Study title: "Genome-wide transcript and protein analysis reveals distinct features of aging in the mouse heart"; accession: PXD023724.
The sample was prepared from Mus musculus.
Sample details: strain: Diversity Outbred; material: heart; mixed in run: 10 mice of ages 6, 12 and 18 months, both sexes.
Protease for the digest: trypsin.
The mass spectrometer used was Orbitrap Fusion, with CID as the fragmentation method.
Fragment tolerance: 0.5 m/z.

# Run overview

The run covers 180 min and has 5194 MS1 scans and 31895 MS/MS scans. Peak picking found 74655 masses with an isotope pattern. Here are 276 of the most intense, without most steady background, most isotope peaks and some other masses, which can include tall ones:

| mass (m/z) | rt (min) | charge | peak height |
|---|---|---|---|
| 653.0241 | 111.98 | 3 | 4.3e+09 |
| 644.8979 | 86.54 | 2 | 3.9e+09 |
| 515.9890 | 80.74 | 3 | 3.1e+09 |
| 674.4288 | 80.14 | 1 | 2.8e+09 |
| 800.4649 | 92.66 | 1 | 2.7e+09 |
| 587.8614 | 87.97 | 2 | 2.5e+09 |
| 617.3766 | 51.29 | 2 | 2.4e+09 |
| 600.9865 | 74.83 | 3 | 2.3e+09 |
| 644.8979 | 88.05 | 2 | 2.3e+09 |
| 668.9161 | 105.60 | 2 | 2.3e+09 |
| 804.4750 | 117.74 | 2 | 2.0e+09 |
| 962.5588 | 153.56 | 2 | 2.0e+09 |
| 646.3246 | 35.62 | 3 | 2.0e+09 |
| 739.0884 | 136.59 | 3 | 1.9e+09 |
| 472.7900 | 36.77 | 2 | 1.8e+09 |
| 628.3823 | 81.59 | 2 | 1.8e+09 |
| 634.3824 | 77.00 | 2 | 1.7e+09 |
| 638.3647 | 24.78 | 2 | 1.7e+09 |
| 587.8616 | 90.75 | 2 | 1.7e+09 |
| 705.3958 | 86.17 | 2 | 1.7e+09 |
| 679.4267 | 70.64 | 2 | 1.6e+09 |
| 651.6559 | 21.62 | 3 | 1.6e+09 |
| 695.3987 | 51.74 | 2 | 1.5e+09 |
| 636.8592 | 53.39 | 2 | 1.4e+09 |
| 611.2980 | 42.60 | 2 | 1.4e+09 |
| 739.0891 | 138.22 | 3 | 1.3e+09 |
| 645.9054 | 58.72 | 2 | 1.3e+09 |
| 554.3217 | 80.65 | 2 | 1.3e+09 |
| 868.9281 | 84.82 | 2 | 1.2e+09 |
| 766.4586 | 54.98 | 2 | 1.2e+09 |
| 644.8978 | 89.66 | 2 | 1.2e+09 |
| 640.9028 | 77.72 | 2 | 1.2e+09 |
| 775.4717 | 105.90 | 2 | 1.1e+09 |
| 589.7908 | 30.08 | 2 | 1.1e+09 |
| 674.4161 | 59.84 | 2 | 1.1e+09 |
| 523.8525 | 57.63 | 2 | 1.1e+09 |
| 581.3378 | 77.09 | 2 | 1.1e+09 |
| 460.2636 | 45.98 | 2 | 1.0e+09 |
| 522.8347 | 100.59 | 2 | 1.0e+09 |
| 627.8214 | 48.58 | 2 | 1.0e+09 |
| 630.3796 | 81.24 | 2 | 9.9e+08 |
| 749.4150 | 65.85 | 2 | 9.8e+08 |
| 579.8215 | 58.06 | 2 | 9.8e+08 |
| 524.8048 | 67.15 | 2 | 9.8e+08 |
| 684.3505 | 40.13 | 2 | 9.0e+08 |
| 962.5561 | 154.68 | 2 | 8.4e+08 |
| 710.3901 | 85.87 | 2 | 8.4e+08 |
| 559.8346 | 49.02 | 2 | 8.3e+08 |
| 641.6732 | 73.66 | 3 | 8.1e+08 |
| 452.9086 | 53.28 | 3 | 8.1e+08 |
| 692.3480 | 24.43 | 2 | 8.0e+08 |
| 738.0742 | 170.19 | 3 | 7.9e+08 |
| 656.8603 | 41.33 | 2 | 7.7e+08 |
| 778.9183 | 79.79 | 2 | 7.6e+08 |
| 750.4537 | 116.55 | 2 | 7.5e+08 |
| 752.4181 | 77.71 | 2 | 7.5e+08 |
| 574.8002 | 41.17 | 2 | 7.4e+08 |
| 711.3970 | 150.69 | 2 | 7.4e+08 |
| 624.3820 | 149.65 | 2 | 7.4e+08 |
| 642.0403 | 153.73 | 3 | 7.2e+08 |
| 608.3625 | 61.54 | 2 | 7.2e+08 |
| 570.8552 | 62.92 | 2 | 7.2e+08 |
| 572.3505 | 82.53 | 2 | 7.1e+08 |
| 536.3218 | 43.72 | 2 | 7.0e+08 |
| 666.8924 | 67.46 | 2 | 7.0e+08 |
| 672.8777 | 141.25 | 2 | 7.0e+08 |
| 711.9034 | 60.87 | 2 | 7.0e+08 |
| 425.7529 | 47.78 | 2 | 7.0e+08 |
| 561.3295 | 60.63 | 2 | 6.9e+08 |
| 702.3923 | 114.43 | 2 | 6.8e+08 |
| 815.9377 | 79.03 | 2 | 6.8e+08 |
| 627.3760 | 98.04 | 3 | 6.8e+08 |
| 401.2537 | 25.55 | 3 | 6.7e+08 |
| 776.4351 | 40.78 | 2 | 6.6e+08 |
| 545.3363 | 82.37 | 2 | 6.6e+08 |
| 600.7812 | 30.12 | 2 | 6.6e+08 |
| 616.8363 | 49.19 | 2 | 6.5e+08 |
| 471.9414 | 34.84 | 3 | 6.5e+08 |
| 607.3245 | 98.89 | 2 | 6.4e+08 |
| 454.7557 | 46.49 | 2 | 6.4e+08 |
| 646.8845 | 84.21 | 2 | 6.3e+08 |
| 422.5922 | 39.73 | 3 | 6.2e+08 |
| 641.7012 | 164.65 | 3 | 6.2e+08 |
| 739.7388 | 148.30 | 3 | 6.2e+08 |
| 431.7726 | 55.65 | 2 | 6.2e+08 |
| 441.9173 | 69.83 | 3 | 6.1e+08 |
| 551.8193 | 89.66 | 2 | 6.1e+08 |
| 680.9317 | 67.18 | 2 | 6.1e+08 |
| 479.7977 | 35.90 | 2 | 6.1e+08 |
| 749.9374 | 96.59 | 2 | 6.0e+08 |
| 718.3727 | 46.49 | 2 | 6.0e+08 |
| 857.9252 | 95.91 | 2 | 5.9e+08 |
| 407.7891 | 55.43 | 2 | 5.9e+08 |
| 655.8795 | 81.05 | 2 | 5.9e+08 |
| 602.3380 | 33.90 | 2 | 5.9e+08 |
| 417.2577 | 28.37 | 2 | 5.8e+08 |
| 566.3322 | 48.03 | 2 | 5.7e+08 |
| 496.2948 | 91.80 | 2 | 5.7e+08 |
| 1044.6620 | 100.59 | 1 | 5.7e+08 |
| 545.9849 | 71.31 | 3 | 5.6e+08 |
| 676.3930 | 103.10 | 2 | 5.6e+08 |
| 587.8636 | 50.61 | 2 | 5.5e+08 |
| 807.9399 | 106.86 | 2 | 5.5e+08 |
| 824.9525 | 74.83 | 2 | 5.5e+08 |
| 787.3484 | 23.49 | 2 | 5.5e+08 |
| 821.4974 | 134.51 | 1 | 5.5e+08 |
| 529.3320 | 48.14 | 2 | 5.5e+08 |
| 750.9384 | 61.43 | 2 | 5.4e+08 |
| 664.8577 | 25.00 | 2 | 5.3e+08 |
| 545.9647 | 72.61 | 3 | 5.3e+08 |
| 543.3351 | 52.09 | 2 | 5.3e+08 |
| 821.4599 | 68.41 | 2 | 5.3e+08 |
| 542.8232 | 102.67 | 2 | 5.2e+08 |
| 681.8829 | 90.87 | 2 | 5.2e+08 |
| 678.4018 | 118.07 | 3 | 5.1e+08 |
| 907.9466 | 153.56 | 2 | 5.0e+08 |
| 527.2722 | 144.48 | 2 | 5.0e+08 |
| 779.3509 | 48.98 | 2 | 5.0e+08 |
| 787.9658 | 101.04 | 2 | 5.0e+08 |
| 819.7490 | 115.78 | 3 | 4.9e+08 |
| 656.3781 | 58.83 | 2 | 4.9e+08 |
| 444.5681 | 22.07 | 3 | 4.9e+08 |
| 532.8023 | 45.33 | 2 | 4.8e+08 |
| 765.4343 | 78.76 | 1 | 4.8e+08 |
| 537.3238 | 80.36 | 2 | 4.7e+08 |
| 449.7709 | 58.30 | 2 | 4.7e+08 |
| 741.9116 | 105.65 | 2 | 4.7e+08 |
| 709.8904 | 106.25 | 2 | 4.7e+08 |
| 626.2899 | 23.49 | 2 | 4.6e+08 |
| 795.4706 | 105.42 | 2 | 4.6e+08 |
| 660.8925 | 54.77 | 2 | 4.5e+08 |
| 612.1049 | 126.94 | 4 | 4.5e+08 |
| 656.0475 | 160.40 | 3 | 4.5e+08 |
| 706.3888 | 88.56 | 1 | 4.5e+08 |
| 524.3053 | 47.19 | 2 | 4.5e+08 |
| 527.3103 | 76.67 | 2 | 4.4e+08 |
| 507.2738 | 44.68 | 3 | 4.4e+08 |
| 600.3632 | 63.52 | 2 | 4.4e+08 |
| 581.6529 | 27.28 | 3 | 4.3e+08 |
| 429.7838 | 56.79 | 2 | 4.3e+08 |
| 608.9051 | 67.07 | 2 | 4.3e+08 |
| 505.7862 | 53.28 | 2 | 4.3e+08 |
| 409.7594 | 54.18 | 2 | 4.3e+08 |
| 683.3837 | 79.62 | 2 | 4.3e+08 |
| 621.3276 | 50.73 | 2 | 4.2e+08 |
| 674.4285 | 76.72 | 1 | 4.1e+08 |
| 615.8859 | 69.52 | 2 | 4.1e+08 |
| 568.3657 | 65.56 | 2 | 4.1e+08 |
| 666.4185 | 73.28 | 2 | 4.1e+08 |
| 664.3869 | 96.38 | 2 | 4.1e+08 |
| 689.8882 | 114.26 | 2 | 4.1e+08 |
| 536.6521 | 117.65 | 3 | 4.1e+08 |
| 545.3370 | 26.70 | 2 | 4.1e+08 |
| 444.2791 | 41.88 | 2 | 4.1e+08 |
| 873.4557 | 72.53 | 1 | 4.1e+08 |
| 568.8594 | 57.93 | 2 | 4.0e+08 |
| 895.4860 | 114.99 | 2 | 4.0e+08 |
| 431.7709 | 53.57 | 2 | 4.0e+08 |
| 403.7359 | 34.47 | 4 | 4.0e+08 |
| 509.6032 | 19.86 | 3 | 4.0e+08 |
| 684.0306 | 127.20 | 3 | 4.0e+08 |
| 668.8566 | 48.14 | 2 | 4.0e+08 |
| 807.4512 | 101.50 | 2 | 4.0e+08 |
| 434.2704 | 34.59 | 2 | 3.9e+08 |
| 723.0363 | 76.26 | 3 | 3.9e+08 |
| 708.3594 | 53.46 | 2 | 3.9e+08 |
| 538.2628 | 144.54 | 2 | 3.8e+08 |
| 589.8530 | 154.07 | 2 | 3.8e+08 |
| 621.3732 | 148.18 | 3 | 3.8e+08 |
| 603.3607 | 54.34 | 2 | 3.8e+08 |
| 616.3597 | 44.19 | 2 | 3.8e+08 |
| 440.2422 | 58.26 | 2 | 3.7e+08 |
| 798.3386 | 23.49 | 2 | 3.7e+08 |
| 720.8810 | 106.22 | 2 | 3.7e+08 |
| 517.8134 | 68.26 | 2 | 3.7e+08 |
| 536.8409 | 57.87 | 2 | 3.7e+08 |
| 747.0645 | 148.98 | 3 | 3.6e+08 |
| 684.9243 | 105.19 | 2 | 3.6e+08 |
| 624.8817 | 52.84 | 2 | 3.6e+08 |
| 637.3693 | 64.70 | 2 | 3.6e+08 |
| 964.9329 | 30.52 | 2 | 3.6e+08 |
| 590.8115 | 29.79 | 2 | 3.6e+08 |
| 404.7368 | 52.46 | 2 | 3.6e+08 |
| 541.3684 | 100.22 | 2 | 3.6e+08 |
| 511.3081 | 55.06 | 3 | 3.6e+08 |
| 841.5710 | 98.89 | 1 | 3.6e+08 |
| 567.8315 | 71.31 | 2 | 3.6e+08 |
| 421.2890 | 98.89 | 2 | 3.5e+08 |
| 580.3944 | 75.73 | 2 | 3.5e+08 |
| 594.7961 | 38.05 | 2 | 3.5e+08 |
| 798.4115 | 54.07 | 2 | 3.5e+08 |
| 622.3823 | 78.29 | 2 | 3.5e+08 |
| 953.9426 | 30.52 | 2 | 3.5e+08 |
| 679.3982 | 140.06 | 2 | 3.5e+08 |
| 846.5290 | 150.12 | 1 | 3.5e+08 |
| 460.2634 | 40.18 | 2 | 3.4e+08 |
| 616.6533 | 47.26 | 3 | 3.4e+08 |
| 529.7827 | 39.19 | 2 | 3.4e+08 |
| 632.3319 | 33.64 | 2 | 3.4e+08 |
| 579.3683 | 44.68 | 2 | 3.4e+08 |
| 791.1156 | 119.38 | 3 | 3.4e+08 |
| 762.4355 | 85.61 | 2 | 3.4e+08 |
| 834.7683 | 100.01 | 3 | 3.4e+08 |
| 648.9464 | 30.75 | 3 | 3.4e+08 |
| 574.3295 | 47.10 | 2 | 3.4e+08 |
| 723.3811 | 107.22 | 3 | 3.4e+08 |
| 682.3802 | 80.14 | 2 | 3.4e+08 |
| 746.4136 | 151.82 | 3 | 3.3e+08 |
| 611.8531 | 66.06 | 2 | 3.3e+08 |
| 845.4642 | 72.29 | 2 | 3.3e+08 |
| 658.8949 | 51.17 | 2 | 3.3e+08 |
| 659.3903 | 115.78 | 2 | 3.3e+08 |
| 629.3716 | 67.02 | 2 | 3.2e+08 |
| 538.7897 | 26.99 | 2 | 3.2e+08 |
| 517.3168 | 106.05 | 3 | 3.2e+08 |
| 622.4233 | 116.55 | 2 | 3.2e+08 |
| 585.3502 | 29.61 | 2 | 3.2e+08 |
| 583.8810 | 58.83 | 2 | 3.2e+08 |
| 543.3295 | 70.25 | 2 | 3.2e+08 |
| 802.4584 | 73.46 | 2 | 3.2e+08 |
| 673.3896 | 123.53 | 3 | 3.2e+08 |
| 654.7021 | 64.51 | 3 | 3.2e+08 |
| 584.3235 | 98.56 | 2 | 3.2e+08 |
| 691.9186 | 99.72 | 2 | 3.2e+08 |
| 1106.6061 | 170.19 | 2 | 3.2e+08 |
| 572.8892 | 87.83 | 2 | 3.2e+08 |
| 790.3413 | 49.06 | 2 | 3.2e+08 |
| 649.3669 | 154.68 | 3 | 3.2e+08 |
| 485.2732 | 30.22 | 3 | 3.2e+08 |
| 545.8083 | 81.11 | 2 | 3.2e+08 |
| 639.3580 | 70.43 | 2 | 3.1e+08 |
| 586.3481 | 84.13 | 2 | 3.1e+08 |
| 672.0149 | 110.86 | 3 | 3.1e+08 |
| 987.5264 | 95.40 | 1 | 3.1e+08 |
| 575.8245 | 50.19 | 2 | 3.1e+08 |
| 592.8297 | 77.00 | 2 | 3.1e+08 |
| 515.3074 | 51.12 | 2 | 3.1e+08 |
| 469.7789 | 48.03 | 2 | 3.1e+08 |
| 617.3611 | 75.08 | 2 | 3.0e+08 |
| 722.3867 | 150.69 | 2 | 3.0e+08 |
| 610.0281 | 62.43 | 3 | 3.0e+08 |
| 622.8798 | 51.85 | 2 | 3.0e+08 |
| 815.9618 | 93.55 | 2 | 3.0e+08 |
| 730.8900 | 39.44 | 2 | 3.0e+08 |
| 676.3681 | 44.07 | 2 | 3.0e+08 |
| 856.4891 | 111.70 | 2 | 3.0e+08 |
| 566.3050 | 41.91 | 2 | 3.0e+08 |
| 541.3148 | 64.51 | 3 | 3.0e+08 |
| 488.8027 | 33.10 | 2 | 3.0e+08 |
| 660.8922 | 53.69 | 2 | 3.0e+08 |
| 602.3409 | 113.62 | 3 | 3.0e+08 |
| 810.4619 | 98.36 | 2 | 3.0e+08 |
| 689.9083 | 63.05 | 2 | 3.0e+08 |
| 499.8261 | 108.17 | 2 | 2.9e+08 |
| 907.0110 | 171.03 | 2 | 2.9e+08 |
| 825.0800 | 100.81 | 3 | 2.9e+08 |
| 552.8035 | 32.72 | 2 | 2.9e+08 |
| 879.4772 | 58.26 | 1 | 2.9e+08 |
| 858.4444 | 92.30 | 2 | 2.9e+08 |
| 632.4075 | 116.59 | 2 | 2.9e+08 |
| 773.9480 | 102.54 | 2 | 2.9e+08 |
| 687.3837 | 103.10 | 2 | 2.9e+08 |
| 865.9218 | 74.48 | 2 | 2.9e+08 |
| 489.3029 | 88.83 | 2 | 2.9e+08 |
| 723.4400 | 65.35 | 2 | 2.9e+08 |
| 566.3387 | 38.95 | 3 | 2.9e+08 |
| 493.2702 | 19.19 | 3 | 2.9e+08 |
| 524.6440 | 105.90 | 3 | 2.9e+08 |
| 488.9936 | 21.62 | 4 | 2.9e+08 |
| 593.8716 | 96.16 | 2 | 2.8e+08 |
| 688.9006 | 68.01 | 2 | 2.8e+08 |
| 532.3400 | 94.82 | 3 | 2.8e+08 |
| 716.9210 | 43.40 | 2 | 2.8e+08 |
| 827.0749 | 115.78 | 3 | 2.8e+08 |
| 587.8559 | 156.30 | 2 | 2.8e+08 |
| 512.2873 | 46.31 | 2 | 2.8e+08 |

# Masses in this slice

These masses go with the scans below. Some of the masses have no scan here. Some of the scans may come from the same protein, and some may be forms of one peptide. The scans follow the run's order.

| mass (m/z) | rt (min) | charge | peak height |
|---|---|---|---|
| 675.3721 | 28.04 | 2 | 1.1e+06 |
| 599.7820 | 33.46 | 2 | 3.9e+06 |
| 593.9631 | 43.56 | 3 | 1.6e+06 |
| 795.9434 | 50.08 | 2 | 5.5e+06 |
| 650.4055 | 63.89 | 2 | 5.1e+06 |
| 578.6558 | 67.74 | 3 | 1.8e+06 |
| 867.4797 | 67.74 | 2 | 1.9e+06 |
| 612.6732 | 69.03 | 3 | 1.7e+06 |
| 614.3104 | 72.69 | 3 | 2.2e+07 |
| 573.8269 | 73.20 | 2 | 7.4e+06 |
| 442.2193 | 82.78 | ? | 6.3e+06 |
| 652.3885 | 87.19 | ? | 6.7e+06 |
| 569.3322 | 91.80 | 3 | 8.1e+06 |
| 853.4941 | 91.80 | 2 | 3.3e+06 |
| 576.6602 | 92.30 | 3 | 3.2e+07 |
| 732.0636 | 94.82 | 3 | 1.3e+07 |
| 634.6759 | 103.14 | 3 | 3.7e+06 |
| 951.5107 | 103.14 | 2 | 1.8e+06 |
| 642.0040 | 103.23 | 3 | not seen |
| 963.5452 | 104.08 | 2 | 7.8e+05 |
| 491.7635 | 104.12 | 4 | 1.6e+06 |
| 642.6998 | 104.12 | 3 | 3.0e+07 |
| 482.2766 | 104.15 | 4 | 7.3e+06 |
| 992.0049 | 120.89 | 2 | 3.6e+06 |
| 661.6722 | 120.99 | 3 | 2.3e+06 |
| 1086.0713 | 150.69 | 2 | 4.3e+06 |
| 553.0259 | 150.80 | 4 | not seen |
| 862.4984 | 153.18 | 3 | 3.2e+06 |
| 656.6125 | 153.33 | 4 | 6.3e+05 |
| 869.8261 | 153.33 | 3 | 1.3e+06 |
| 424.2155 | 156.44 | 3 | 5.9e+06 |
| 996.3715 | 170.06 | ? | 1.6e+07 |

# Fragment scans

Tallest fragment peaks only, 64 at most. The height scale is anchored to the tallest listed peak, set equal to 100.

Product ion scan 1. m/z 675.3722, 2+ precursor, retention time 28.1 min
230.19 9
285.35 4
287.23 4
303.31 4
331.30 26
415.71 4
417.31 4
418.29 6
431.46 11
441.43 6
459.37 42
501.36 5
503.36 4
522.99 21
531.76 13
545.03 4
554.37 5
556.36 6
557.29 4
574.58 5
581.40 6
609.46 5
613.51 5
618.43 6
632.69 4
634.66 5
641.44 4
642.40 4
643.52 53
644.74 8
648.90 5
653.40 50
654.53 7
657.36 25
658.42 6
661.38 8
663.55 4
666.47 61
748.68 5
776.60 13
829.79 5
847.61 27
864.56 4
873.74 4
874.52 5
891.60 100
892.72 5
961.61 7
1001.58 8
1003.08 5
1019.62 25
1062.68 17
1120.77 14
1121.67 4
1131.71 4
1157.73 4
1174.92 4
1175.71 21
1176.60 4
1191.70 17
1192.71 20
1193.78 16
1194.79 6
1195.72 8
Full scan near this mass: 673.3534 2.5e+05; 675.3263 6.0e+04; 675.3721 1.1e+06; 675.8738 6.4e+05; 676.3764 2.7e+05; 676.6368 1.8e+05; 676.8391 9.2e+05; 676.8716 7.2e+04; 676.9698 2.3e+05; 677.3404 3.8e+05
Identified fragments: 303.31 [a1]; 331.30 [b1]; 431.46 [a2]; 441.43 [b2-H2O]; 459.37 [b2]; 503.36 [y4]; 574.58 [y5]; 613.51 [b4]; 666.47 [p-H2O 2+]; 776.60 [b5]; 847.61 [b6]; 874.52 [y8-NH3]; 891.60 [y8]; 892.72 [y8 isotope]; 961.61 [b7]; 1001.58 [y9-H2O]; 1019.62 [y9]; 1062.68 [b8]; 1157.73 [b9-H2O]; 1175.71 [b9]; 1176.60 [b9 isotope]
Ranking:
1) (tmt)-TQPGYANTLR (prob. 0.99)

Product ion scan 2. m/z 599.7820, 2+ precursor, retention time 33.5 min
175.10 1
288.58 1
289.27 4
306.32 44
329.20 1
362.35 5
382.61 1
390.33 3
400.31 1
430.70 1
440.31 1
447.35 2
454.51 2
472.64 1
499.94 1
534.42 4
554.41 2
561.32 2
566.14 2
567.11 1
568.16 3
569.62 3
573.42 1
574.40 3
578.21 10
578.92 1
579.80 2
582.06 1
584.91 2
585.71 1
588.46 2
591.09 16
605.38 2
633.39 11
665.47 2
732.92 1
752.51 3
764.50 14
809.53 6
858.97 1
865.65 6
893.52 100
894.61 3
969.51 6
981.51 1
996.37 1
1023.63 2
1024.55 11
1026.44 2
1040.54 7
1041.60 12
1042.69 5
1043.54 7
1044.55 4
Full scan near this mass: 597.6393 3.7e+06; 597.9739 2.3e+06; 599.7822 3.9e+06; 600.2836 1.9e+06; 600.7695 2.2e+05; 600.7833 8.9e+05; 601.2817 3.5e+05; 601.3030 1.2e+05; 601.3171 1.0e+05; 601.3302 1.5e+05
Identified fragments: 289.27 [y2-NH3]; 306.32 [y2]; 362.35 [a1]; 390.33 [b1]; 447.35 [b2]; 534.42 [b3]; 591.09 [p-H2O 2+]; 633.39 [b4]; 665.47 [y5]; 752.51 [y6]; 764.50 [b5]; 809.53 [y7]; 893.52 [b6]; 894.61 [b6 isotope]; 1024.55 [b7]
Ranking:
1) (tmt)-C(cam)GSVMEMR (prob. 0.99)

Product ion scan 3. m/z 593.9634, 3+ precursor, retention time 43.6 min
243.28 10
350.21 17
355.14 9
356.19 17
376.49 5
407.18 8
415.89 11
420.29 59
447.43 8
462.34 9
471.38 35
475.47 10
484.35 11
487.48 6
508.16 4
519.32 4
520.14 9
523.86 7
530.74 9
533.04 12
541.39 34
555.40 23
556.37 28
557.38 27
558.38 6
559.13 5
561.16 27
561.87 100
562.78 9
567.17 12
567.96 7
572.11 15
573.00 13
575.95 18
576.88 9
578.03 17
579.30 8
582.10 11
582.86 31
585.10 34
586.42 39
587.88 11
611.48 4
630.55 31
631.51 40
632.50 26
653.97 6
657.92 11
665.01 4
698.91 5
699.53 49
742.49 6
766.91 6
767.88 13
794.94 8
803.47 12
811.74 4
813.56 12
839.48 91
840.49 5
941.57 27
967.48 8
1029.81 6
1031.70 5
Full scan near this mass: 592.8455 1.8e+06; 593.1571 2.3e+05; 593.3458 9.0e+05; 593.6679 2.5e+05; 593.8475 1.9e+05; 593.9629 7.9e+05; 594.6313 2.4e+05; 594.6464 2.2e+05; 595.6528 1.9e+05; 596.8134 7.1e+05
Identified fragments: 420.29 [y7 2+]; 447.43 [y4-NH3]; 462.34 [b7-H2O 2+]; 471.38 [b7 2+]; 484.35 [y8 2+]; 487.48 [b3]; 520.14 [b8 2+]; 541.39 [y9 2+]; 585.10 [b9 2+]; 586.42 [b4]; 611.48 [y5]; 699.53 [b5]; 742.49 [y6]; 767.88 [b12 2+]; 803.47 [b13 2+]; 813.56 [b6]; 839.48 [y7]; 840.49 [y7 isotope]; 941.57 [b7]; 967.48 [y8]
Ranking:
1) (tmt)-AGEVINQPMM(ox)M(ox)AAR (prob. 0.60)
2) (tmt)-AGEVINQPM(ox)MM(ox)AAR (prob. 0.20)
3) (tmt)-AGEVINQPM(ox)M(ox)MAAR (prob. 0.15)

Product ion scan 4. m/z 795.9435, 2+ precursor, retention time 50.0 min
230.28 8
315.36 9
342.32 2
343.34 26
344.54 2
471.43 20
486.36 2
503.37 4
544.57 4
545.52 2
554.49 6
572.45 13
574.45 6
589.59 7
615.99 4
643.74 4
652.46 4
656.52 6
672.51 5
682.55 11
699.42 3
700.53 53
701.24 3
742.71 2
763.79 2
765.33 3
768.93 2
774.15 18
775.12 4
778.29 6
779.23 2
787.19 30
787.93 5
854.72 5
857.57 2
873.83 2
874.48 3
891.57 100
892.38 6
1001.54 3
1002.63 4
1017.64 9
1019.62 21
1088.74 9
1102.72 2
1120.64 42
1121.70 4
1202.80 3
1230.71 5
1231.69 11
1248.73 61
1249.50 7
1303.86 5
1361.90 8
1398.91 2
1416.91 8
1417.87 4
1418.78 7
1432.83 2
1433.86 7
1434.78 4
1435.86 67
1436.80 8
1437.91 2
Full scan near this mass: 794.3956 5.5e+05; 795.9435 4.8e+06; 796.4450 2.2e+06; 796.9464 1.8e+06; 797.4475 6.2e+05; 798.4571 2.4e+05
Against scan 1, this peptide measures about 241.14 Da heavier. The peaks in common include scan 1's y4, y5, y8 and y9. Moved by the same mass: that scan's b1 to 572.45 (b3 here), b2 to 700.53 (b4 here), b4 to 854.72 (b6 here), b5 to 1017.64 (b7 here), b6 to 1088.74 (b8 here).
Identified fragments: 315.36 [a1]; 343.34 [b1]; 471.43 [b2]; 486.36 [y4-NH3]; 503.37 [y4]; 544.57 [a3]; 554.49 [b3-H2O]; 572.45 [b3]; 574.45 [y5]; 672.51 [a4]; 682.55 [b4-H2O]; 700.53 [b4]; 787.19 [p-H2O 2+]; 854.72 [b6]; 874.48 [y8-NH3]; 891.57 [y8]; 892.38 [y8 isotope]; 1001.54 [y9-H2O]; 1002.63 [y9-NH3]; 1017.64 [b7]; 1019.62 [y9]; 1088.74 [b8]; 1102.72 [y10-H2O]; 1120.64 [y10]; 1121.70 [y10 isotope]; 1202.80 [b9]; 1230.71 [y11-H2O]; 1231.69 [y11-NH3]; 1248.73 [y11]; 1303.86 [b10]; 1398.91 [b11-H2O]; 1416.91 [b11]; 1417.87 [b11 isotope]
Ranking:
1) (tmt)-IQTQPGYANTLR (prob. 0.99)

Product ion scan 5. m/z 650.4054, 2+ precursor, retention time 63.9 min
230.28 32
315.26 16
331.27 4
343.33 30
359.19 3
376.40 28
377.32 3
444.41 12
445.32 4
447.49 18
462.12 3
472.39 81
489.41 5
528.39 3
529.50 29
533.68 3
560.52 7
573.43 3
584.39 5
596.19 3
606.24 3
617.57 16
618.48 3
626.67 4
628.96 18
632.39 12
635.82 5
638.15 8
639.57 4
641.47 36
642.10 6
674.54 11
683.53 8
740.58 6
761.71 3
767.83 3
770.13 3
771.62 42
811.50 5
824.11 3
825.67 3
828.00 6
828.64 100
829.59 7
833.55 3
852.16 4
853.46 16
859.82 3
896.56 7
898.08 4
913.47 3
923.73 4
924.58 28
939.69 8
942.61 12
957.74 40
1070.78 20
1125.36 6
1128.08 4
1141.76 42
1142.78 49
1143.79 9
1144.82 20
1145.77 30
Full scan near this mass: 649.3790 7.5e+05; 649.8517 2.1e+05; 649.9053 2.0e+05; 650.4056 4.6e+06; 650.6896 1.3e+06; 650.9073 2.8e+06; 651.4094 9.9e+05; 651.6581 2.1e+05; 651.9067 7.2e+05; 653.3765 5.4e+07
Identified fragments: 315.26 [a1]; 343.33 [b1]; 376.40 [y1]; 377.32 [y1 isotope]; 444.41 [a2]; 447.49 [y2]; 472.39 [b2]; 529.50 [b3]; 560.52 [y3]; 617.57 [y4]; 618.48 [y4 isotope]; 641.47 [p-H2O 2+]; 674.54 [y5]; 683.53 [b5]; 740.58 [b6]; 771.62 [y6]; 811.50 [y7-NH3]; 825.67 [a7]; 828.64 [y7]; 829.59 [y7 isotope]; 924.58 [b8]; 939.69 [y8-H2O]; 957.74 [y8]
Ranking:
1) (tmt)-LEGPGGLAK(tmt) (prob. 0.99)

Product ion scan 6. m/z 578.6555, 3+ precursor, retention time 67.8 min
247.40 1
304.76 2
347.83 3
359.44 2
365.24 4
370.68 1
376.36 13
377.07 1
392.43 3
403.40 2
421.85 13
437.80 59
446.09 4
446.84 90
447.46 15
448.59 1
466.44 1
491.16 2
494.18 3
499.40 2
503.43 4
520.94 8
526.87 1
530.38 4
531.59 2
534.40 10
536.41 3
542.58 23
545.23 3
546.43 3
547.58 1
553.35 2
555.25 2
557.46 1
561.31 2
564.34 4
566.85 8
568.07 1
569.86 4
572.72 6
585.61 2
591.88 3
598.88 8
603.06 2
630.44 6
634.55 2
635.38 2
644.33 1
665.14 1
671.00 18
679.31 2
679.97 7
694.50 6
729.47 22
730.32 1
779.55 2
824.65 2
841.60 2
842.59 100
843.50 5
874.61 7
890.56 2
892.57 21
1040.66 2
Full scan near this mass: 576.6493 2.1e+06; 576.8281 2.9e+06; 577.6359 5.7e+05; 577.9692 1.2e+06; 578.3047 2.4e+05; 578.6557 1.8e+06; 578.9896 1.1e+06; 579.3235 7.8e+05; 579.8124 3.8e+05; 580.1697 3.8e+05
Identified fragments: 347.83 [y4 2+]; 376.36 [y1]; 421.85 [b6 2+]; 437.80 [y6-H2O 2+]; 446.84 [y6 2+]; 447.46 [y2]; 448.59 [y2 isotope]; 503.43 [y7 2+]; 520.94 [b8 2+]; 534.40 [y3]; 591.88 [b9-H2O 2+]; 630.44 [b4]; 671.00 [b11-H2O 2+]; 679.97 [b11 2+]; 694.50 [y4]; 729.47 [b5]; 730.32 [b5 isotope]; 842.59 [b6]; 843.50 [b6 isotope]; 892.57 [y6]; 1040.66 [b8]
Ranking:
1) (tmt)-DGVEVLPTC(cam)SAK(tmt) (prob. 0.99)

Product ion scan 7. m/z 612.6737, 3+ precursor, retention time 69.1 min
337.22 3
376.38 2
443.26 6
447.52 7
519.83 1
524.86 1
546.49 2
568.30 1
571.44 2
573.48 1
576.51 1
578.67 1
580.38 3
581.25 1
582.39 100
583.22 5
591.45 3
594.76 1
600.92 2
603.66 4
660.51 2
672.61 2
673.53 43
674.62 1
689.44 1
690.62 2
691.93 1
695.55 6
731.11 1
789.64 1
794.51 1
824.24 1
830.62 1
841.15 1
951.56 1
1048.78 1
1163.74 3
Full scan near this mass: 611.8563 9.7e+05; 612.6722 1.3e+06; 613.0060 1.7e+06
Identified fragments: 337.22 [y4 2+]; 376.38 [y1]; 443.26 [b5 2+]; 447.52 [y2]; 582.39 [b7 2+]; 660.51 [y9-H2O 2+]; 673.53 [y4]; 674.62 [y4 isotope]; 695.55 [b9 2+]; 1163.74 [b7]
Ranking:
1) (tmt)-RIWAEYDPEAK(tmt) (prob. 0.99)

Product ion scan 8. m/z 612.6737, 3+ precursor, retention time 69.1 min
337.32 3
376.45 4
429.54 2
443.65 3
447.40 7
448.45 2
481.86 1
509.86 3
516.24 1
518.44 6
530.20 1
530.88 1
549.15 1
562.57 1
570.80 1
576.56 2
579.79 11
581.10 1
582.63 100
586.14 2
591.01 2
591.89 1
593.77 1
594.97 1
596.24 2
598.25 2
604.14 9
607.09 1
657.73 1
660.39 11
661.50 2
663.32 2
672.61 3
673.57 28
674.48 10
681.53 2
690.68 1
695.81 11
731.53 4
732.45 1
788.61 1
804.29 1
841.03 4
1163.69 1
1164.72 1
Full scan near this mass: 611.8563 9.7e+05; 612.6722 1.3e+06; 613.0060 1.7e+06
The same precursor as scan 7 and at about the same time. Recurring here: scan 7's b5 2+, b7 2+, b9 2+, y1, y2, y4 and y4 2+.
Identified fragments: 337.32 [y4 2+]; 376.45 [y1]; 443.65 [b5 2+]; 447.40 [y2]; 448.45 [y2 isotope]; 582.63 [b7 2+]; 660.39 [y9-H2O 2+]; 673.57 [y4]; 674.48 [y4 isotope]; 695.81 [b9 2+]
Ranking:
1) (tmt)-RIWAEYDPEAK(tmt) (prob. 0.99)

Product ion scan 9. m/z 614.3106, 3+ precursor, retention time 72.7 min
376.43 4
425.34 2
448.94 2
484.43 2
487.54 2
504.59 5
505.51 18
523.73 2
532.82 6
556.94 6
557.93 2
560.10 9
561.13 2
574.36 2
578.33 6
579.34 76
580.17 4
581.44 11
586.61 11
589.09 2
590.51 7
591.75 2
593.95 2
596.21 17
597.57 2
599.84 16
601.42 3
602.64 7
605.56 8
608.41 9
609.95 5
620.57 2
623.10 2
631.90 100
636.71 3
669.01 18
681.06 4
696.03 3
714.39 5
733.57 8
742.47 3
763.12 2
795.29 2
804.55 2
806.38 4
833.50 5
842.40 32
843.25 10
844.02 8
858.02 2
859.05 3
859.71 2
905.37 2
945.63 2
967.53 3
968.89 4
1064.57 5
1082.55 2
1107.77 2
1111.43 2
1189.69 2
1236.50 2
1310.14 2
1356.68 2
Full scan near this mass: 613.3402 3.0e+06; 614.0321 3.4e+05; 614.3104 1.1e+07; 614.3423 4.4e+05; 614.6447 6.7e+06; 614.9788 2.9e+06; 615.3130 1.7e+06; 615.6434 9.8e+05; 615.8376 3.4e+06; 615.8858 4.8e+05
Identified fragments: 376.43 [y1]; 505.51 [y2]; 532.82 [y7 2+]; 579.34 [b3]; 580.17 [b3 isotope]; 581.44 [y8 2+]; 608.41 [p-H2O 3+]; 631.90 [y9 2+]; 669.01 [b10 2+]; 733.57 [b11 2+]; 967.53 [y6]; 1064.57 [y7]
Ranking:
1) (tmt)-SFDTPPPPMDEK(tmt) and a sodium ion in place of a proton (+21.982 Da), position not fixed by the fragments (prob. 0.90)

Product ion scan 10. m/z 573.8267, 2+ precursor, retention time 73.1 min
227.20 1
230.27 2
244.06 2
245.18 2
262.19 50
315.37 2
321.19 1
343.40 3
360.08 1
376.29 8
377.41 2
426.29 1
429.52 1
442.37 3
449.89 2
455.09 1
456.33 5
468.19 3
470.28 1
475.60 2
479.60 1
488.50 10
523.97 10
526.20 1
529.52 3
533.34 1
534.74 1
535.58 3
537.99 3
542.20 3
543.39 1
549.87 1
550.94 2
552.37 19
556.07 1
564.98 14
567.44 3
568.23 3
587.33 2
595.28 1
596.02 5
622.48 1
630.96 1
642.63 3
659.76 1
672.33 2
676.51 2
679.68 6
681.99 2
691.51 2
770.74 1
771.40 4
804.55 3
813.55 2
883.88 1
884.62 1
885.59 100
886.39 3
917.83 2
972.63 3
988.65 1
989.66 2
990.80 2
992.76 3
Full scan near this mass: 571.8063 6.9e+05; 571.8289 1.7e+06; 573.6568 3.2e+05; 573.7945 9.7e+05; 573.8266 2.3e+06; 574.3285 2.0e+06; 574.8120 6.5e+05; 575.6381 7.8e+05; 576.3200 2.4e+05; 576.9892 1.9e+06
Identified fragments: 262.19 [y2]; 315.37 [a1]; 343.40 [b1]; 456.33 [b2]; 564.98 [p-H2O 2+]; 642.63 [b3]; 804.55 [y6]; 885.59 [b5]; 972.63 [b6]
Ranking:
1) (tmt)-LLWQDSR (prob. 0.98)

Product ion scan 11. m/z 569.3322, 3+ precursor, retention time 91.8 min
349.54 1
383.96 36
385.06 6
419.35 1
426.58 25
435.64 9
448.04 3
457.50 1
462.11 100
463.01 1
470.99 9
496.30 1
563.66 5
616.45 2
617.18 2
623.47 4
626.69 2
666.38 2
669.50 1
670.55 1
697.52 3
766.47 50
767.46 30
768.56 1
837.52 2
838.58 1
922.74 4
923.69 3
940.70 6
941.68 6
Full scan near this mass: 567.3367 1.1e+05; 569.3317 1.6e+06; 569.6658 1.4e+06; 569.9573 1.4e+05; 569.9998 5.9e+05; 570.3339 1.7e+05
Identified fragments: 383.96 [y7 2+]; 426.58 [b7-H2O 2+]; 435.64 [b7 2+]; 462.11 [b8-H2O 2+]; 470.99 [b8 2+]; 563.66 [p-H2O 3+]; 697.52 [b5]; 766.47 [y7]; 767.46 [y7 isotope]; 837.52 [y8]; 838.58 [y8 isotope]; 922.74 [b8-H2O]; 940.70 [b8]
Ranking:
1) (tmt)-LLAVAATAPPDAPNR (prob. 0.99)

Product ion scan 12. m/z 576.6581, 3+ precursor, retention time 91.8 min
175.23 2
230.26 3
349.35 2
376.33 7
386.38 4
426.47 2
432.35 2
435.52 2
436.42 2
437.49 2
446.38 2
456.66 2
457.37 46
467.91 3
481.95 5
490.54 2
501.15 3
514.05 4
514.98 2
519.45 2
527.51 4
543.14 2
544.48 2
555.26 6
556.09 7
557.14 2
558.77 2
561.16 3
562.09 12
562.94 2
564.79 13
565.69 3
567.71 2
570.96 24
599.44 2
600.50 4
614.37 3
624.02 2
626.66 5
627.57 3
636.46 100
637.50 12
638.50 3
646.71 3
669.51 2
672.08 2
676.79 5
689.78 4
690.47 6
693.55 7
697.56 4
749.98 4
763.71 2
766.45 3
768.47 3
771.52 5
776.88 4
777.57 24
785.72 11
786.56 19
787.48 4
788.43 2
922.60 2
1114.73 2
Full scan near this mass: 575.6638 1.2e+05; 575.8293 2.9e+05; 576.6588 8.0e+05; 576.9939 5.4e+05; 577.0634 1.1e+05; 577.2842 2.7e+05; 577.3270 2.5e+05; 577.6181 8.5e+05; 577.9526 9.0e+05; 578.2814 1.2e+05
Identified fragments: 175.23 [y1]; 386.38 [y3]; 435.52 [b7 2+]; 457.37 [y4]; 519.45 [b9 2+]; 527.51 [b3]; 570.96 [p-H2O 3+]; 626.66 [b4]; 636.46 [b11 2+]; 693.55 [y14 2+]; 697.56 [b5]; 777.57 [b14 2+]
Ranking:
1) (tmt)-LLAVAATAPPDAPNR plus a sodium ion in place of a proton (+21.982 Da), site not determined (prob. 0.90)

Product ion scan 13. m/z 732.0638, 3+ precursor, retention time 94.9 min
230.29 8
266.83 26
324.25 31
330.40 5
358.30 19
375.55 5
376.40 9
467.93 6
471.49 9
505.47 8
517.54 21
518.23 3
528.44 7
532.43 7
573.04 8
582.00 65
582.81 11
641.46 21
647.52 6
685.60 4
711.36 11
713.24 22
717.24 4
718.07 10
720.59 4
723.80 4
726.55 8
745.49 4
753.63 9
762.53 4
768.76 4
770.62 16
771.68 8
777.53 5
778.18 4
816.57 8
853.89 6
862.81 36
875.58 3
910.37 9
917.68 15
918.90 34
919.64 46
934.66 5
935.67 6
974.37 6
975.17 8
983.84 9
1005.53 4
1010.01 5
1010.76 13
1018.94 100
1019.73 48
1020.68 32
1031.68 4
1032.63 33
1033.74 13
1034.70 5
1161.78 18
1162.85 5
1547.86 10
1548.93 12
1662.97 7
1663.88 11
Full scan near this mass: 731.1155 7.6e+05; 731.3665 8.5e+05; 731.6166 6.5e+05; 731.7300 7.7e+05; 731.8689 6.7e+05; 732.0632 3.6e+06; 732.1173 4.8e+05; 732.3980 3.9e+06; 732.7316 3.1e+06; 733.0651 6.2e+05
Identified fragments: 266.83 [y2 2+]; 324.25 [y3 2+]; 330.40 [a1]; 358.30 [b1]; 376.40 [y1]; 467.93 [y6 2+]; 471.49 [b2]; 517.54 [y7 2+]; 528.44 [b3]; 532.43 [y2]; 582.00 [y8 2+]; 641.46 [b4]; 647.52 [y3]; 713.24 [y10 2+]; 717.24 [b11 2+]; 726.55 [p-H2O 3+]; 745.49 [y4-NH3]; 753.63 [b5-NH3]; 762.53 [y4]; 770.62 [b5]; 771.68 [b5 isotope]; 777.53 [y11 2+]; 816.57 [y5-NH3]; 862.81 [y13 2+]; 910.37 [b14 2+ or y14-H2O 2+]; 917.68 [b6]; 918.90 [y14 2+]; 934.66 [y6]; 1032.63 [b7]; 1161.78 [b8]; 1547.86 [b12]; 1548.93 [b12 isotope]; 1662.97 [b13]
Ranking:
1) (tmt)-QLGIEFDEVTADDRK(tmt) (prob. 0.99)

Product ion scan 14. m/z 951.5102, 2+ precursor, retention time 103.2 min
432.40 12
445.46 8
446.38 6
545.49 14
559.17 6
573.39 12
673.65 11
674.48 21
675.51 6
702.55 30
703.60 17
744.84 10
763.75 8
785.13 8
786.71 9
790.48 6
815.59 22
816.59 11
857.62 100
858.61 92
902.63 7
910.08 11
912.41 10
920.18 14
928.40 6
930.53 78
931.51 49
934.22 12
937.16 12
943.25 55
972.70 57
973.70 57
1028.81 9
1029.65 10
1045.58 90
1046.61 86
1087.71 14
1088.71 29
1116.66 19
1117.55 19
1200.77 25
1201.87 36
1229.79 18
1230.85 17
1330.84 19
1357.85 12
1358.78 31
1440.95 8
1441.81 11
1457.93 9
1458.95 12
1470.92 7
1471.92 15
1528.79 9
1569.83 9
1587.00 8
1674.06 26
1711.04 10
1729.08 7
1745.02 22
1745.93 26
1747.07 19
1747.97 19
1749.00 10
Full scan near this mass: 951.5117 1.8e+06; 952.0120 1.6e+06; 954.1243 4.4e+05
Identified fragments: 432.40 [y4]; 445.46 [b2]; 545.49 [y5]; 573.39 [b3]; 673.65 [y6]; 674.48 [a4]; 702.55 [b4]; 703.60 [b4 isotope]; 786.71 [y7]; 815.59 [b5]; 816.59 [b5 isotope]; 857.62 [y8]; 902.63 [a6]; 930.53 [b6]; 931.51 [b6 isotope]; 972.70 [y9]; 1045.58 [b7]; 1087.71 [y10]; 1116.66 [b8]; 1200.77 [y11]; 1229.79 [b9]; 1230.85 [b9 isotope]; 1357.85 [b10]; 1440.95 [y13-NH3]; 1457.93 [y13]; 1470.92 [b11]; 1711.04 [b14-NH3]
Ranking:
1) (tmt)-SQQELDDALQIGSLR (prob. 0.99)

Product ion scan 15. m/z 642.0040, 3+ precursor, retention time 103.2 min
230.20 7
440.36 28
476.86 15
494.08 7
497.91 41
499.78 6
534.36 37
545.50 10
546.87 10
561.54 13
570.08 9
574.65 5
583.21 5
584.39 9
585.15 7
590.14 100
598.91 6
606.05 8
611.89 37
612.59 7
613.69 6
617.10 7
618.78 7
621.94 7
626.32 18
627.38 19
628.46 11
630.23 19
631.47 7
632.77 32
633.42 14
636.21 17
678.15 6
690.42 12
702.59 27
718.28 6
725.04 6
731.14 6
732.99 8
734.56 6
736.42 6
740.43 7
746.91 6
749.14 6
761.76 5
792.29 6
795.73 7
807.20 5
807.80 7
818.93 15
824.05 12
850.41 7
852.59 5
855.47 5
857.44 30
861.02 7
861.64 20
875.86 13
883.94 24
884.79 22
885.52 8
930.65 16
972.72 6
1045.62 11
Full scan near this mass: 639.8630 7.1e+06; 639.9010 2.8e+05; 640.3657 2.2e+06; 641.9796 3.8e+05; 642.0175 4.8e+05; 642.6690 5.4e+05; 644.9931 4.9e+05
Identified fragments: 497.91 [y9 2+]; 534.36 [b7 2+]; 545.50 [y5]; 570.08 [b8 2+]; 611.89 [y11 2+]; 626.32 [b9 2+]; 636.21 [p-H2O 3+]; 690.42 [b10 2+]; 702.59 [b4]; 740.43 [y13 2+]; 818.93 [b13 2+]; 857.44 [y8]; 875.86 [b14 2+]; 930.65 [b6]
Ranking:
1) (tmt)-SQQELDDALQIGSLR with a sodium ion in place of a proton (+21.982 Da); the site is not settled (prob. 0.40)

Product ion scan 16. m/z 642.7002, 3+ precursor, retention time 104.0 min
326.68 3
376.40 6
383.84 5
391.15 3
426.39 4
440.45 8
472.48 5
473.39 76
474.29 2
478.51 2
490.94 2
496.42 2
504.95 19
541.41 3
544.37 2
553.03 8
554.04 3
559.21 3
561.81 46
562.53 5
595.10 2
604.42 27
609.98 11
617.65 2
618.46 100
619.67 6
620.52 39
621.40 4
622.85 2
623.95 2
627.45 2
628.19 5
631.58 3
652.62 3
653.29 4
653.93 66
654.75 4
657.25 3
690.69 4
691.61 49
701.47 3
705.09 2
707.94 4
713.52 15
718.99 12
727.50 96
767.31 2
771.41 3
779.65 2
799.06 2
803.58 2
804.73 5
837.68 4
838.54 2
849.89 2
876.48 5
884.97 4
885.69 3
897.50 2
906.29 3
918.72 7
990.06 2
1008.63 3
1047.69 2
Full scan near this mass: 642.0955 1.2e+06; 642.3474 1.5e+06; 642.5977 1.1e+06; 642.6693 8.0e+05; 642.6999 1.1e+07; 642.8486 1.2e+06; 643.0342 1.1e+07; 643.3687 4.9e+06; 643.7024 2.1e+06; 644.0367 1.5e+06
Identified fragments: 376.40 [y1]; 383.84 [b5 2+]; 440.45 [b6 2+]; 473.39 [y2]; 474.29 [y2 isotope]; 504.95 [b7 2+]; 561.81 [b8 2+]; 618.46 [b9 2+]; 620.52 [y3]; 621.40 [y3 isotope]; 652.62 [b4]; 653.93 [b10 2+]; 691.61 [y4]; 727.50 [b11 2+]; 804.73 [y5]; 918.72 [y6]; 1008.63 [b7]; 1047.69 [y7]
Ranking:
1) (tmt)-DGIHNLENIAFPK(tmt) (prob. 0.99)

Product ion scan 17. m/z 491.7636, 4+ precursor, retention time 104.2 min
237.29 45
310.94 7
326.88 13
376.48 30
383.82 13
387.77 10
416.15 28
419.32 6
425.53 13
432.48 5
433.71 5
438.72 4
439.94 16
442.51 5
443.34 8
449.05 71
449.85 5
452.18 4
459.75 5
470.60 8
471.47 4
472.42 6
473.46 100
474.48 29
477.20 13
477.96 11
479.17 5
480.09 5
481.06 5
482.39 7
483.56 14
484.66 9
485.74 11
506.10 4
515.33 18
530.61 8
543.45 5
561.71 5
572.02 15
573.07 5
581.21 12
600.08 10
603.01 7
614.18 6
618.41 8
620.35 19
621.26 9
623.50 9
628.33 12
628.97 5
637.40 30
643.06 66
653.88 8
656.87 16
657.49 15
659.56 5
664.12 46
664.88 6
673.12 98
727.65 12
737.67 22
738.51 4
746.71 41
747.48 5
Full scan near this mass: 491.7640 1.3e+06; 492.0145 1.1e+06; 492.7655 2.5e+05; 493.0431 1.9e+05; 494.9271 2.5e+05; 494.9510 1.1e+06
Against scan 16, the neutral mass is about 37.95 Da heavier. Shared peaks include that scan's b5 2+, y1, y2 and y3. Moved by the same mass, divided by the ion's charge: scan 16's b8 2+ to 581.21, b9 2+ to 637.40, b10 2+ to 673.12, b11 2+ to 746.71.
Identified fragments: 237.29 [y2 2+]; 326.88 [b4 2+]; 376.48 [y1]; 383.82 [b5 2+]; 473.46 [y2]; 474.48 [y2 isotope]; 515.33 [b3]; 543.45 [y7 2+]; 572.02 [b8-H2O 2+]; 581.21 [b8 2+]; 600.08 [y8 2+]; 620.35 [y3]; 621.26 [y3 isotope]; 637.40 [b9 2+]; 656.87 [y9 2+]; 664.12 [b10-H2O 2+]; 673.12 [b10 2+]; 746.71 [b11 2+]
Ranking:
1) (tmt)-DGIHNLENIAFPK(tmt) with a calcium ion in place of two protons (+37.947 Da) (unlocalised) (prob. 0.90)

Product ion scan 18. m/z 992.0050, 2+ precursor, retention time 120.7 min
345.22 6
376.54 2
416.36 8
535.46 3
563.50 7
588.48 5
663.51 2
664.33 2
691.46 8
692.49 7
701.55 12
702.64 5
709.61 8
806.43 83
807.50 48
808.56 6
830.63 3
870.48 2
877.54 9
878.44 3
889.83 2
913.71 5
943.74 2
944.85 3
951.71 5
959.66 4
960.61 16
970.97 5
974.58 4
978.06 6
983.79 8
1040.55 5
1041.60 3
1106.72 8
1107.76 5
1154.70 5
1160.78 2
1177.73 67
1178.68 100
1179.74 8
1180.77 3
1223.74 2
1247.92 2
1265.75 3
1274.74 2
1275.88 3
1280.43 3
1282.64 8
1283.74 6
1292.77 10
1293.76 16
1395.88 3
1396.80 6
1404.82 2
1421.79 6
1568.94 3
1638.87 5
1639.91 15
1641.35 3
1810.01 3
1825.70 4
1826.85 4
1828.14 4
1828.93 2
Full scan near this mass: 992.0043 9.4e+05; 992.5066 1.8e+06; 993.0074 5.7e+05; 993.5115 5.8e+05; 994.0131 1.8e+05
Identified fragments: 345.22 [b1]; 416.36 [b2]; 535.46 [a3]; 563.50 [b3]; 588.48 [y6]; 663.51 [a4]; 691.46 [b4]; 701.55 [y7]; 702.64 [y7 isotope]; 806.43 [b5]; 807.50 [b5 isotope]; 830.63 [y8]; 877.54 [b6]; 878.44 [b6 isotope]; 943.74 [y9]; 1040.55 [b7]; 1041.60 [b7 isotope]; 1106.72 [y10]; 1107.76 [y10 isotope]; 1160.78 [y11-NH3]; 1177.73 [y11]; 1265.75 [b9-NH3]; 1274.74 [y12-H2O]; 1282.64 [b9]; 1283.74 [b9 isotope]; 1292.77 [y12]; 1395.88 [b10]; 1638.87 [y15]
Ranking:
1) (tmt)-DAFQN(deam)AYLELGGLGER (prob. 0.99)

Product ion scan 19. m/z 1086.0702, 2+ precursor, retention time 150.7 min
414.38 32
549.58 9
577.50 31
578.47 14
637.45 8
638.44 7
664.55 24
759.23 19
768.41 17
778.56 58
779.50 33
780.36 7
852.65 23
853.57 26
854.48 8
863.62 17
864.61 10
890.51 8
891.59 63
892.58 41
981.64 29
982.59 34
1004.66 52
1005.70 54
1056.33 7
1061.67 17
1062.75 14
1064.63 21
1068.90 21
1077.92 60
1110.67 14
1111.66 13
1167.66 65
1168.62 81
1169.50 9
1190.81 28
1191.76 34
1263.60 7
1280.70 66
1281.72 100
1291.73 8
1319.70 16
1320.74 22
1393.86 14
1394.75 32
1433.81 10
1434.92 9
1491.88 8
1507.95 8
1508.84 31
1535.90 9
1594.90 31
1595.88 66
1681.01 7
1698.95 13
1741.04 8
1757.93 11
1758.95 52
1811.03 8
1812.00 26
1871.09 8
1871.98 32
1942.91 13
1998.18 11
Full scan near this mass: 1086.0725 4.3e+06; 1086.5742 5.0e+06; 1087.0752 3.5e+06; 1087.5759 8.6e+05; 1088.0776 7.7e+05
Identified fragments: 414.38 [b2]; 549.58 [a3]; 577.50 [b3]; 578.47 [b3 isotope]; 637.45 [y4]; 664.55 [b4]; 778.56 [b5]; 779.50 [b5 isotope]; 852.65 [y6]; 863.62 [a6]; 891.59 [b6]; 892.58 [b6 isotope]; 981.64 [y7]; 1004.66 [b7]; 1061.67 [b8]; 1110.67 [y8]; 1111.66 [y8 isotope]; 1167.66 [y9]; 1190.81 [b9]; 1263.60 [y10-NH3]; 1280.70 [y10]; 1319.70 [b10]; 1393.86 [y11]; 1433.81 [b11]; 1434.92 [b11 isotope]; 1507.95 [y12]; 1594.90 [y13]; 1681.01 [b13-NH3]; 1741.04 [y14-NH3]; 1757.93 [y14]; 1811.03 [b14]; 1871.09 [y15]
Ranking:
1) (tmt)-ALYSNILGEENTYLWR (prob. 0.99)

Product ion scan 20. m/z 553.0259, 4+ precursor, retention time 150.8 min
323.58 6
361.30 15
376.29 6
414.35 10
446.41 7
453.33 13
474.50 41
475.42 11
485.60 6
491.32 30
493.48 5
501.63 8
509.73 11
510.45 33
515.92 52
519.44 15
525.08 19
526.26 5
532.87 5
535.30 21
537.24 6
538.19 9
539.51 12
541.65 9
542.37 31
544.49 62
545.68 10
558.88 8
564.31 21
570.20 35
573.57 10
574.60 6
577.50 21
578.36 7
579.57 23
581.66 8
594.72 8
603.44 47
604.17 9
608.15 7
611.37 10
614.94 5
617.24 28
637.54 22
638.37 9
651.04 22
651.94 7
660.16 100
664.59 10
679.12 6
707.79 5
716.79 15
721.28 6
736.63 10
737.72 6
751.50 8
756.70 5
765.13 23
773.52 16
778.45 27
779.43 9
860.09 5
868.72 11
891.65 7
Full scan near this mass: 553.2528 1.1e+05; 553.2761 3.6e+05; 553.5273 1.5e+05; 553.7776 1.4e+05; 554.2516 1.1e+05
Relative to scan 19, the neutral mass is about 37.95 Da heavier. Recurring here: that scan's b2, b3, b4, b6 and y4.
Identified fragments: 361.30 [y2]; 414.35 [b2]; 474.50 [y3]; 475.42 [y3 isotope]; 510.45 [y7 2+]; 577.50 [b3]; 578.36 [b3 isotope]; 603.44 [y9 2+]; 637.54 [y4]; 638.37 [y4 isotope]; 660.16 [y10 2+]; 664.59 [b4]; 716.79 [y11 2+]; 736.63 [b11 2+]; 773.52 [y12 2+]; 868.72 [b13 2+]; 891.65 [b6]
Ranking:
1) (tmt)-ALYSNILGEENTYLWR, carrying a calcium ion in place of two protons (+37.947 Da) at an undetermined site (prob. 0.90)

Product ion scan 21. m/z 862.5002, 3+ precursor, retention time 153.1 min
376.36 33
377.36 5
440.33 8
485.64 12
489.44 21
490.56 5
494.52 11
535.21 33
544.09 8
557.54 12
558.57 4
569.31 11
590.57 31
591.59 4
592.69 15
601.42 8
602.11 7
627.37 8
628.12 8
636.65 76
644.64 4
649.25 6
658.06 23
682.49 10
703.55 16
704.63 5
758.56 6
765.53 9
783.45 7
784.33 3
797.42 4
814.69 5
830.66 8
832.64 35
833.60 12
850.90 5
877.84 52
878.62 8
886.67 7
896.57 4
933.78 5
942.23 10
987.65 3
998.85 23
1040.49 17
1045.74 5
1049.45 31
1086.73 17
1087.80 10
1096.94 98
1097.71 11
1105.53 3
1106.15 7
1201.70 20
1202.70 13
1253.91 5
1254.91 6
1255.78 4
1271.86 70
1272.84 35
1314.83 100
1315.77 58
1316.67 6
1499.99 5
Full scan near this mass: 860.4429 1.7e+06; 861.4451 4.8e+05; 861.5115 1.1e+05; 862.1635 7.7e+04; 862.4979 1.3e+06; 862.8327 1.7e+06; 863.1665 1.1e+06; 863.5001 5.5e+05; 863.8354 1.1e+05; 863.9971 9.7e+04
Identified fragments: 376.36 [y1]; 377.36 [y1 isotope]; 489.44 [y2]; 490.56 [y2 isotope]; 494.52 [b7 2+]; 544.09 [b8 2+]; 557.54 [b3]; 558.57 [b3 isotope]; 590.57 [y3]; 591.59 [y3 isotope]; 592.69 [b9-H2O 2+]; 601.42 [b9 2+]; 636.65 [y9 2+]; 644.64 [b4]; 658.06 [b10 2+]; 703.55 [y4]; 704.63 [y4 isotope]; 758.56 [b5]; 814.69 [y5-H2O]; 832.64 [y5]; 833.60 [y5 isotope]; 877.84 [b14 2+]; 886.67 [b6]; 942.23 [b15 2+]; 987.65 [b7]; 998.85 [b16 2+]; 1045.74 [y7]; 1049.45 [b17 2+]; 1086.73 [b8]; 1087.80 [b8 isotope]; 1096.94 [b18-H2O 2+]; 1201.70 [b9]; 1202.70 [b9 isotope]; 1253.91 [y9-H2O]; 1271.86 [y9]; 1272.84 [y9 isotope]; 1314.83 [b10]; 1315.77 [b10 isotope]; 1499.99 [y11]
Ranking:
1) (tmt)-TILSNQTVDIPENVEITLK(tmt) (prob. 0.99)

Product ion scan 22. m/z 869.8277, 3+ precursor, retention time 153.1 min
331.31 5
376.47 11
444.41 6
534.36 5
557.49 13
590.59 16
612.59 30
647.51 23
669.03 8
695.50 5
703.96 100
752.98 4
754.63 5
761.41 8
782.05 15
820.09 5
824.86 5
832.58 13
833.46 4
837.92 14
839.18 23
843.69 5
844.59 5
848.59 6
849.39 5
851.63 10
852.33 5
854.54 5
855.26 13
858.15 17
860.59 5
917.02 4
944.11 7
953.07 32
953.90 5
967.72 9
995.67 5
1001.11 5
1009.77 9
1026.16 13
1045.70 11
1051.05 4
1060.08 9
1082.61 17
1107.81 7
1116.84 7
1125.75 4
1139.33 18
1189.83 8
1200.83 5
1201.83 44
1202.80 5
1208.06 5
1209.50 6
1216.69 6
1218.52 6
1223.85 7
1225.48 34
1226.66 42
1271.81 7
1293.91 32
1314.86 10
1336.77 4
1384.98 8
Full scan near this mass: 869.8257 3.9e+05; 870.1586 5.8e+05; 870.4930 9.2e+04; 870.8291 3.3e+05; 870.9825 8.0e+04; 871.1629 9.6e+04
Identified fragments: none
Ranking: no confident match

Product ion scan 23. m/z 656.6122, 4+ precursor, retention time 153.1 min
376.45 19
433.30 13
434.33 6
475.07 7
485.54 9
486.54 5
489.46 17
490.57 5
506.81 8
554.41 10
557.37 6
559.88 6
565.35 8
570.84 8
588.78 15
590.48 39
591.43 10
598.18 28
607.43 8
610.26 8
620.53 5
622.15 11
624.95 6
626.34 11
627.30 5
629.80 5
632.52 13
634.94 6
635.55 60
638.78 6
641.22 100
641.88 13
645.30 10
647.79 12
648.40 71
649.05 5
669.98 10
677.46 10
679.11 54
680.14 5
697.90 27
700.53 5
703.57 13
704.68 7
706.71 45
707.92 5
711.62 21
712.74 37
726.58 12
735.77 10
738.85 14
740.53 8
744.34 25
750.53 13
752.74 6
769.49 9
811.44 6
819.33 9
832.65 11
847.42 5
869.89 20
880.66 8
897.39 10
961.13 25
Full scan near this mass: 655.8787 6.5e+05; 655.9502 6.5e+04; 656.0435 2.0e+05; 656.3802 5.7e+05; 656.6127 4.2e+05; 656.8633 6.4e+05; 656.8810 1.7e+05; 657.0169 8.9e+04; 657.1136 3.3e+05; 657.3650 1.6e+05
Compared with scan 21, the neutral mass is about 37.94 Da heavier. The peaks in common include that scan's b3, y1, y2, y3, y4 and y5. Moved by the same mass, divided by the ion's charge: that scan's b15 2+ to 961.13.
Identified fragments: 376.45 [y1]; 489.46 [y2]; 490.57 [y2 isotope]; 557.37 [b3]; 590.48 [y3]; 591.43 [y3 isotope]; 703.57 [y4]; 704.68 [y4 isotope]; 706.71 [b11 2+]; 740.53 [b5-H2O]; 769.49 [y11 2+]; 819.33 [y12 2+]; 832.65 [y5]; 869.89 [y13 2+]; 961.13 [b15 2+]
Ranking:
1) (tmt)-TILSNQTVDIPENVEITLK(tmt) and a calcium ion in place of two protons (+37.947 Da), position not fixed by the fragments (prob. 0.90)

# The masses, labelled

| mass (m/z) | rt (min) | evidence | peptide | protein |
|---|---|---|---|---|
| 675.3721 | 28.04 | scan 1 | (tmt)-TQPGYANTLR | Slc25a3 |
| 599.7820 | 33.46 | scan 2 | (tmt)-C(cam)GSVMEMR | Atp1a1 |
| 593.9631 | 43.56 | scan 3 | (tmt)-AGEVINQPMM(ox)M(ox)AAR (site uncertain) | Vcl |
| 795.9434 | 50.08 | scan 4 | (tmt)-IQTQPGYANTLR | Slc25a3 |
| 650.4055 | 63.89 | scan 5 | (tmt)-LEGPGGLAK(tmt) | Asph (or a close relative) |
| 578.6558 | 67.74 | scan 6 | (tmt)-DGVEVLPTC(cam)SAK(tmt) | Tacc2 |
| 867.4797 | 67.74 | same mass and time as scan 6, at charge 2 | (tmt)-DGVEVLPTC(cam)SAK(tmt) | Tacc2 |
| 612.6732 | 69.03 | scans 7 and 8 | (tmt)-RIWAEYDPEAK(tmt) | Cacna1c |
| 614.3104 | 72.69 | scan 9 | (tmt)-SFDTPPPPMDEK(tmt), carrying a sodium ion in place of a proton (+21.982 Da) at an undetermined site | Pgam2 |
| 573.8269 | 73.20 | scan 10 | (tmt)-LLWQDSR | Mrpl4 |
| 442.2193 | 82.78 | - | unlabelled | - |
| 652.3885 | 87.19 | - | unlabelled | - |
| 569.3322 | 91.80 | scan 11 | (tmt)-LLAVAATAPPDAPNR | Vcl |
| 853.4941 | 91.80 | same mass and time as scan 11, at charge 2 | (tmt)-LLAVAATAPPDAPNR | Vcl |
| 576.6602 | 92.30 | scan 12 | (tmt)-LLAVAATAPPDAPNR plus a sodium ion in place of a proton (+21.982 Da), site not determined | Vcl |
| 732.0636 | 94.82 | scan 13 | (tmt)-QLGIEFDEVTADDRK(tmt) | Fabp3 |
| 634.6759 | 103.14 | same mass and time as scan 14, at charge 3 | (tmt)-SQQELDDALQIGSLR | Tacc2 |
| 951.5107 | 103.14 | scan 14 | (tmt)-SQQELDDALQIGSLR | Tacc2 |
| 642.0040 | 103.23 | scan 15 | (tmt)-SQQELDDALQIGSLR, carrying a sodium ion in place of a proton (+21.982 Da) at an undetermined site (only a guess) | Tacc2, if the peptide is right |
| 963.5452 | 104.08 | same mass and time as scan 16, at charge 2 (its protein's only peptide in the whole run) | (tmt)-DGIHNLENIAFPK(tmt) | Psmb2 (rests on one peptide) |
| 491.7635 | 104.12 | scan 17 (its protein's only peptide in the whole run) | (tmt)-DGIHNLENIAFPK(tmt) and a calcium ion in place of two protons (+37.947 Da), position not fixed by the fragments | Psmb2 (rests on one peptide) |
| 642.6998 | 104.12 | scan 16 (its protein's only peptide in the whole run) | (tmt)-DGIHNLENIAFPK(tmt) | Psmb2 (rests on one peptide) |
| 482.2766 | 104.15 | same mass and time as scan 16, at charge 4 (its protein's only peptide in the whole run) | (tmt)-DGIHNLENIAFPK(tmt) | Psmb2 (rests on one peptide) |
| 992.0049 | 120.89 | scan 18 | (tmt)-DAFQN(deam)AYLELGGLGER | Atp1a1 |
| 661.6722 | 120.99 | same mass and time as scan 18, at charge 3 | (tmt)-DAFQN(deam)AYLELGGLGER | Atp1a1 |
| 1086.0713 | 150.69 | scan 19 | (tmt)-ALYSNILGEENTYLWR | Slc25a3 |
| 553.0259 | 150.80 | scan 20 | (tmt)-ALYSNILGEENTYLWR and a calcium ion in place of two protons (+37.947 Da), position not fixed by the fragments | Slc25a3 |
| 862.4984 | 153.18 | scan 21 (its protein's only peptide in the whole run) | (tmt)-TILSNQTVDIPENVEITLK(tmt) | Rpl9 (rests on one peptide) |
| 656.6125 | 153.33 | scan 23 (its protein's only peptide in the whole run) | (tmt)-TILSNQTVDIPENVEITLK(tmt) with a calcium ion in place of two protons (+37.947 Da); the site is not settled | Rpl9 (rests on one peptide) |
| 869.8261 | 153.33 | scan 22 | unlabelled | - |
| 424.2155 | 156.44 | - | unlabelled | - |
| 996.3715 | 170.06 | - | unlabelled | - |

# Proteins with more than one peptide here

- Scans 1, 4, 19 and 20: 3 peptides of Solute carrier family 25 member 3 (Slc25a3, Q8VEM8). These scans cover residues 141-156 and 185-196 of its 357 residues.
- Scans 2 and 18: 2 peptides of Sodium/potassium-transporting ATPase subunit alpha-1 (Atp1a1, Q8VDN2). These scans cover residues 464-471 and 536-551 of its 1023 residues.
- Scans 3, 11 and 12: 2 peptides of Vinculin (Vcl, Q64727). These scans cover residues 608-622 and 890-903 of its 1066 residues.
- Scans 6 and 14: 2 peptides of Transforming, acidic coiled-coil containing protein 2 (Tacc2, E9Q8T1). These scans cover residues 272-283 and 947-961 of its 2879 residues. Scan 15 may belong here too.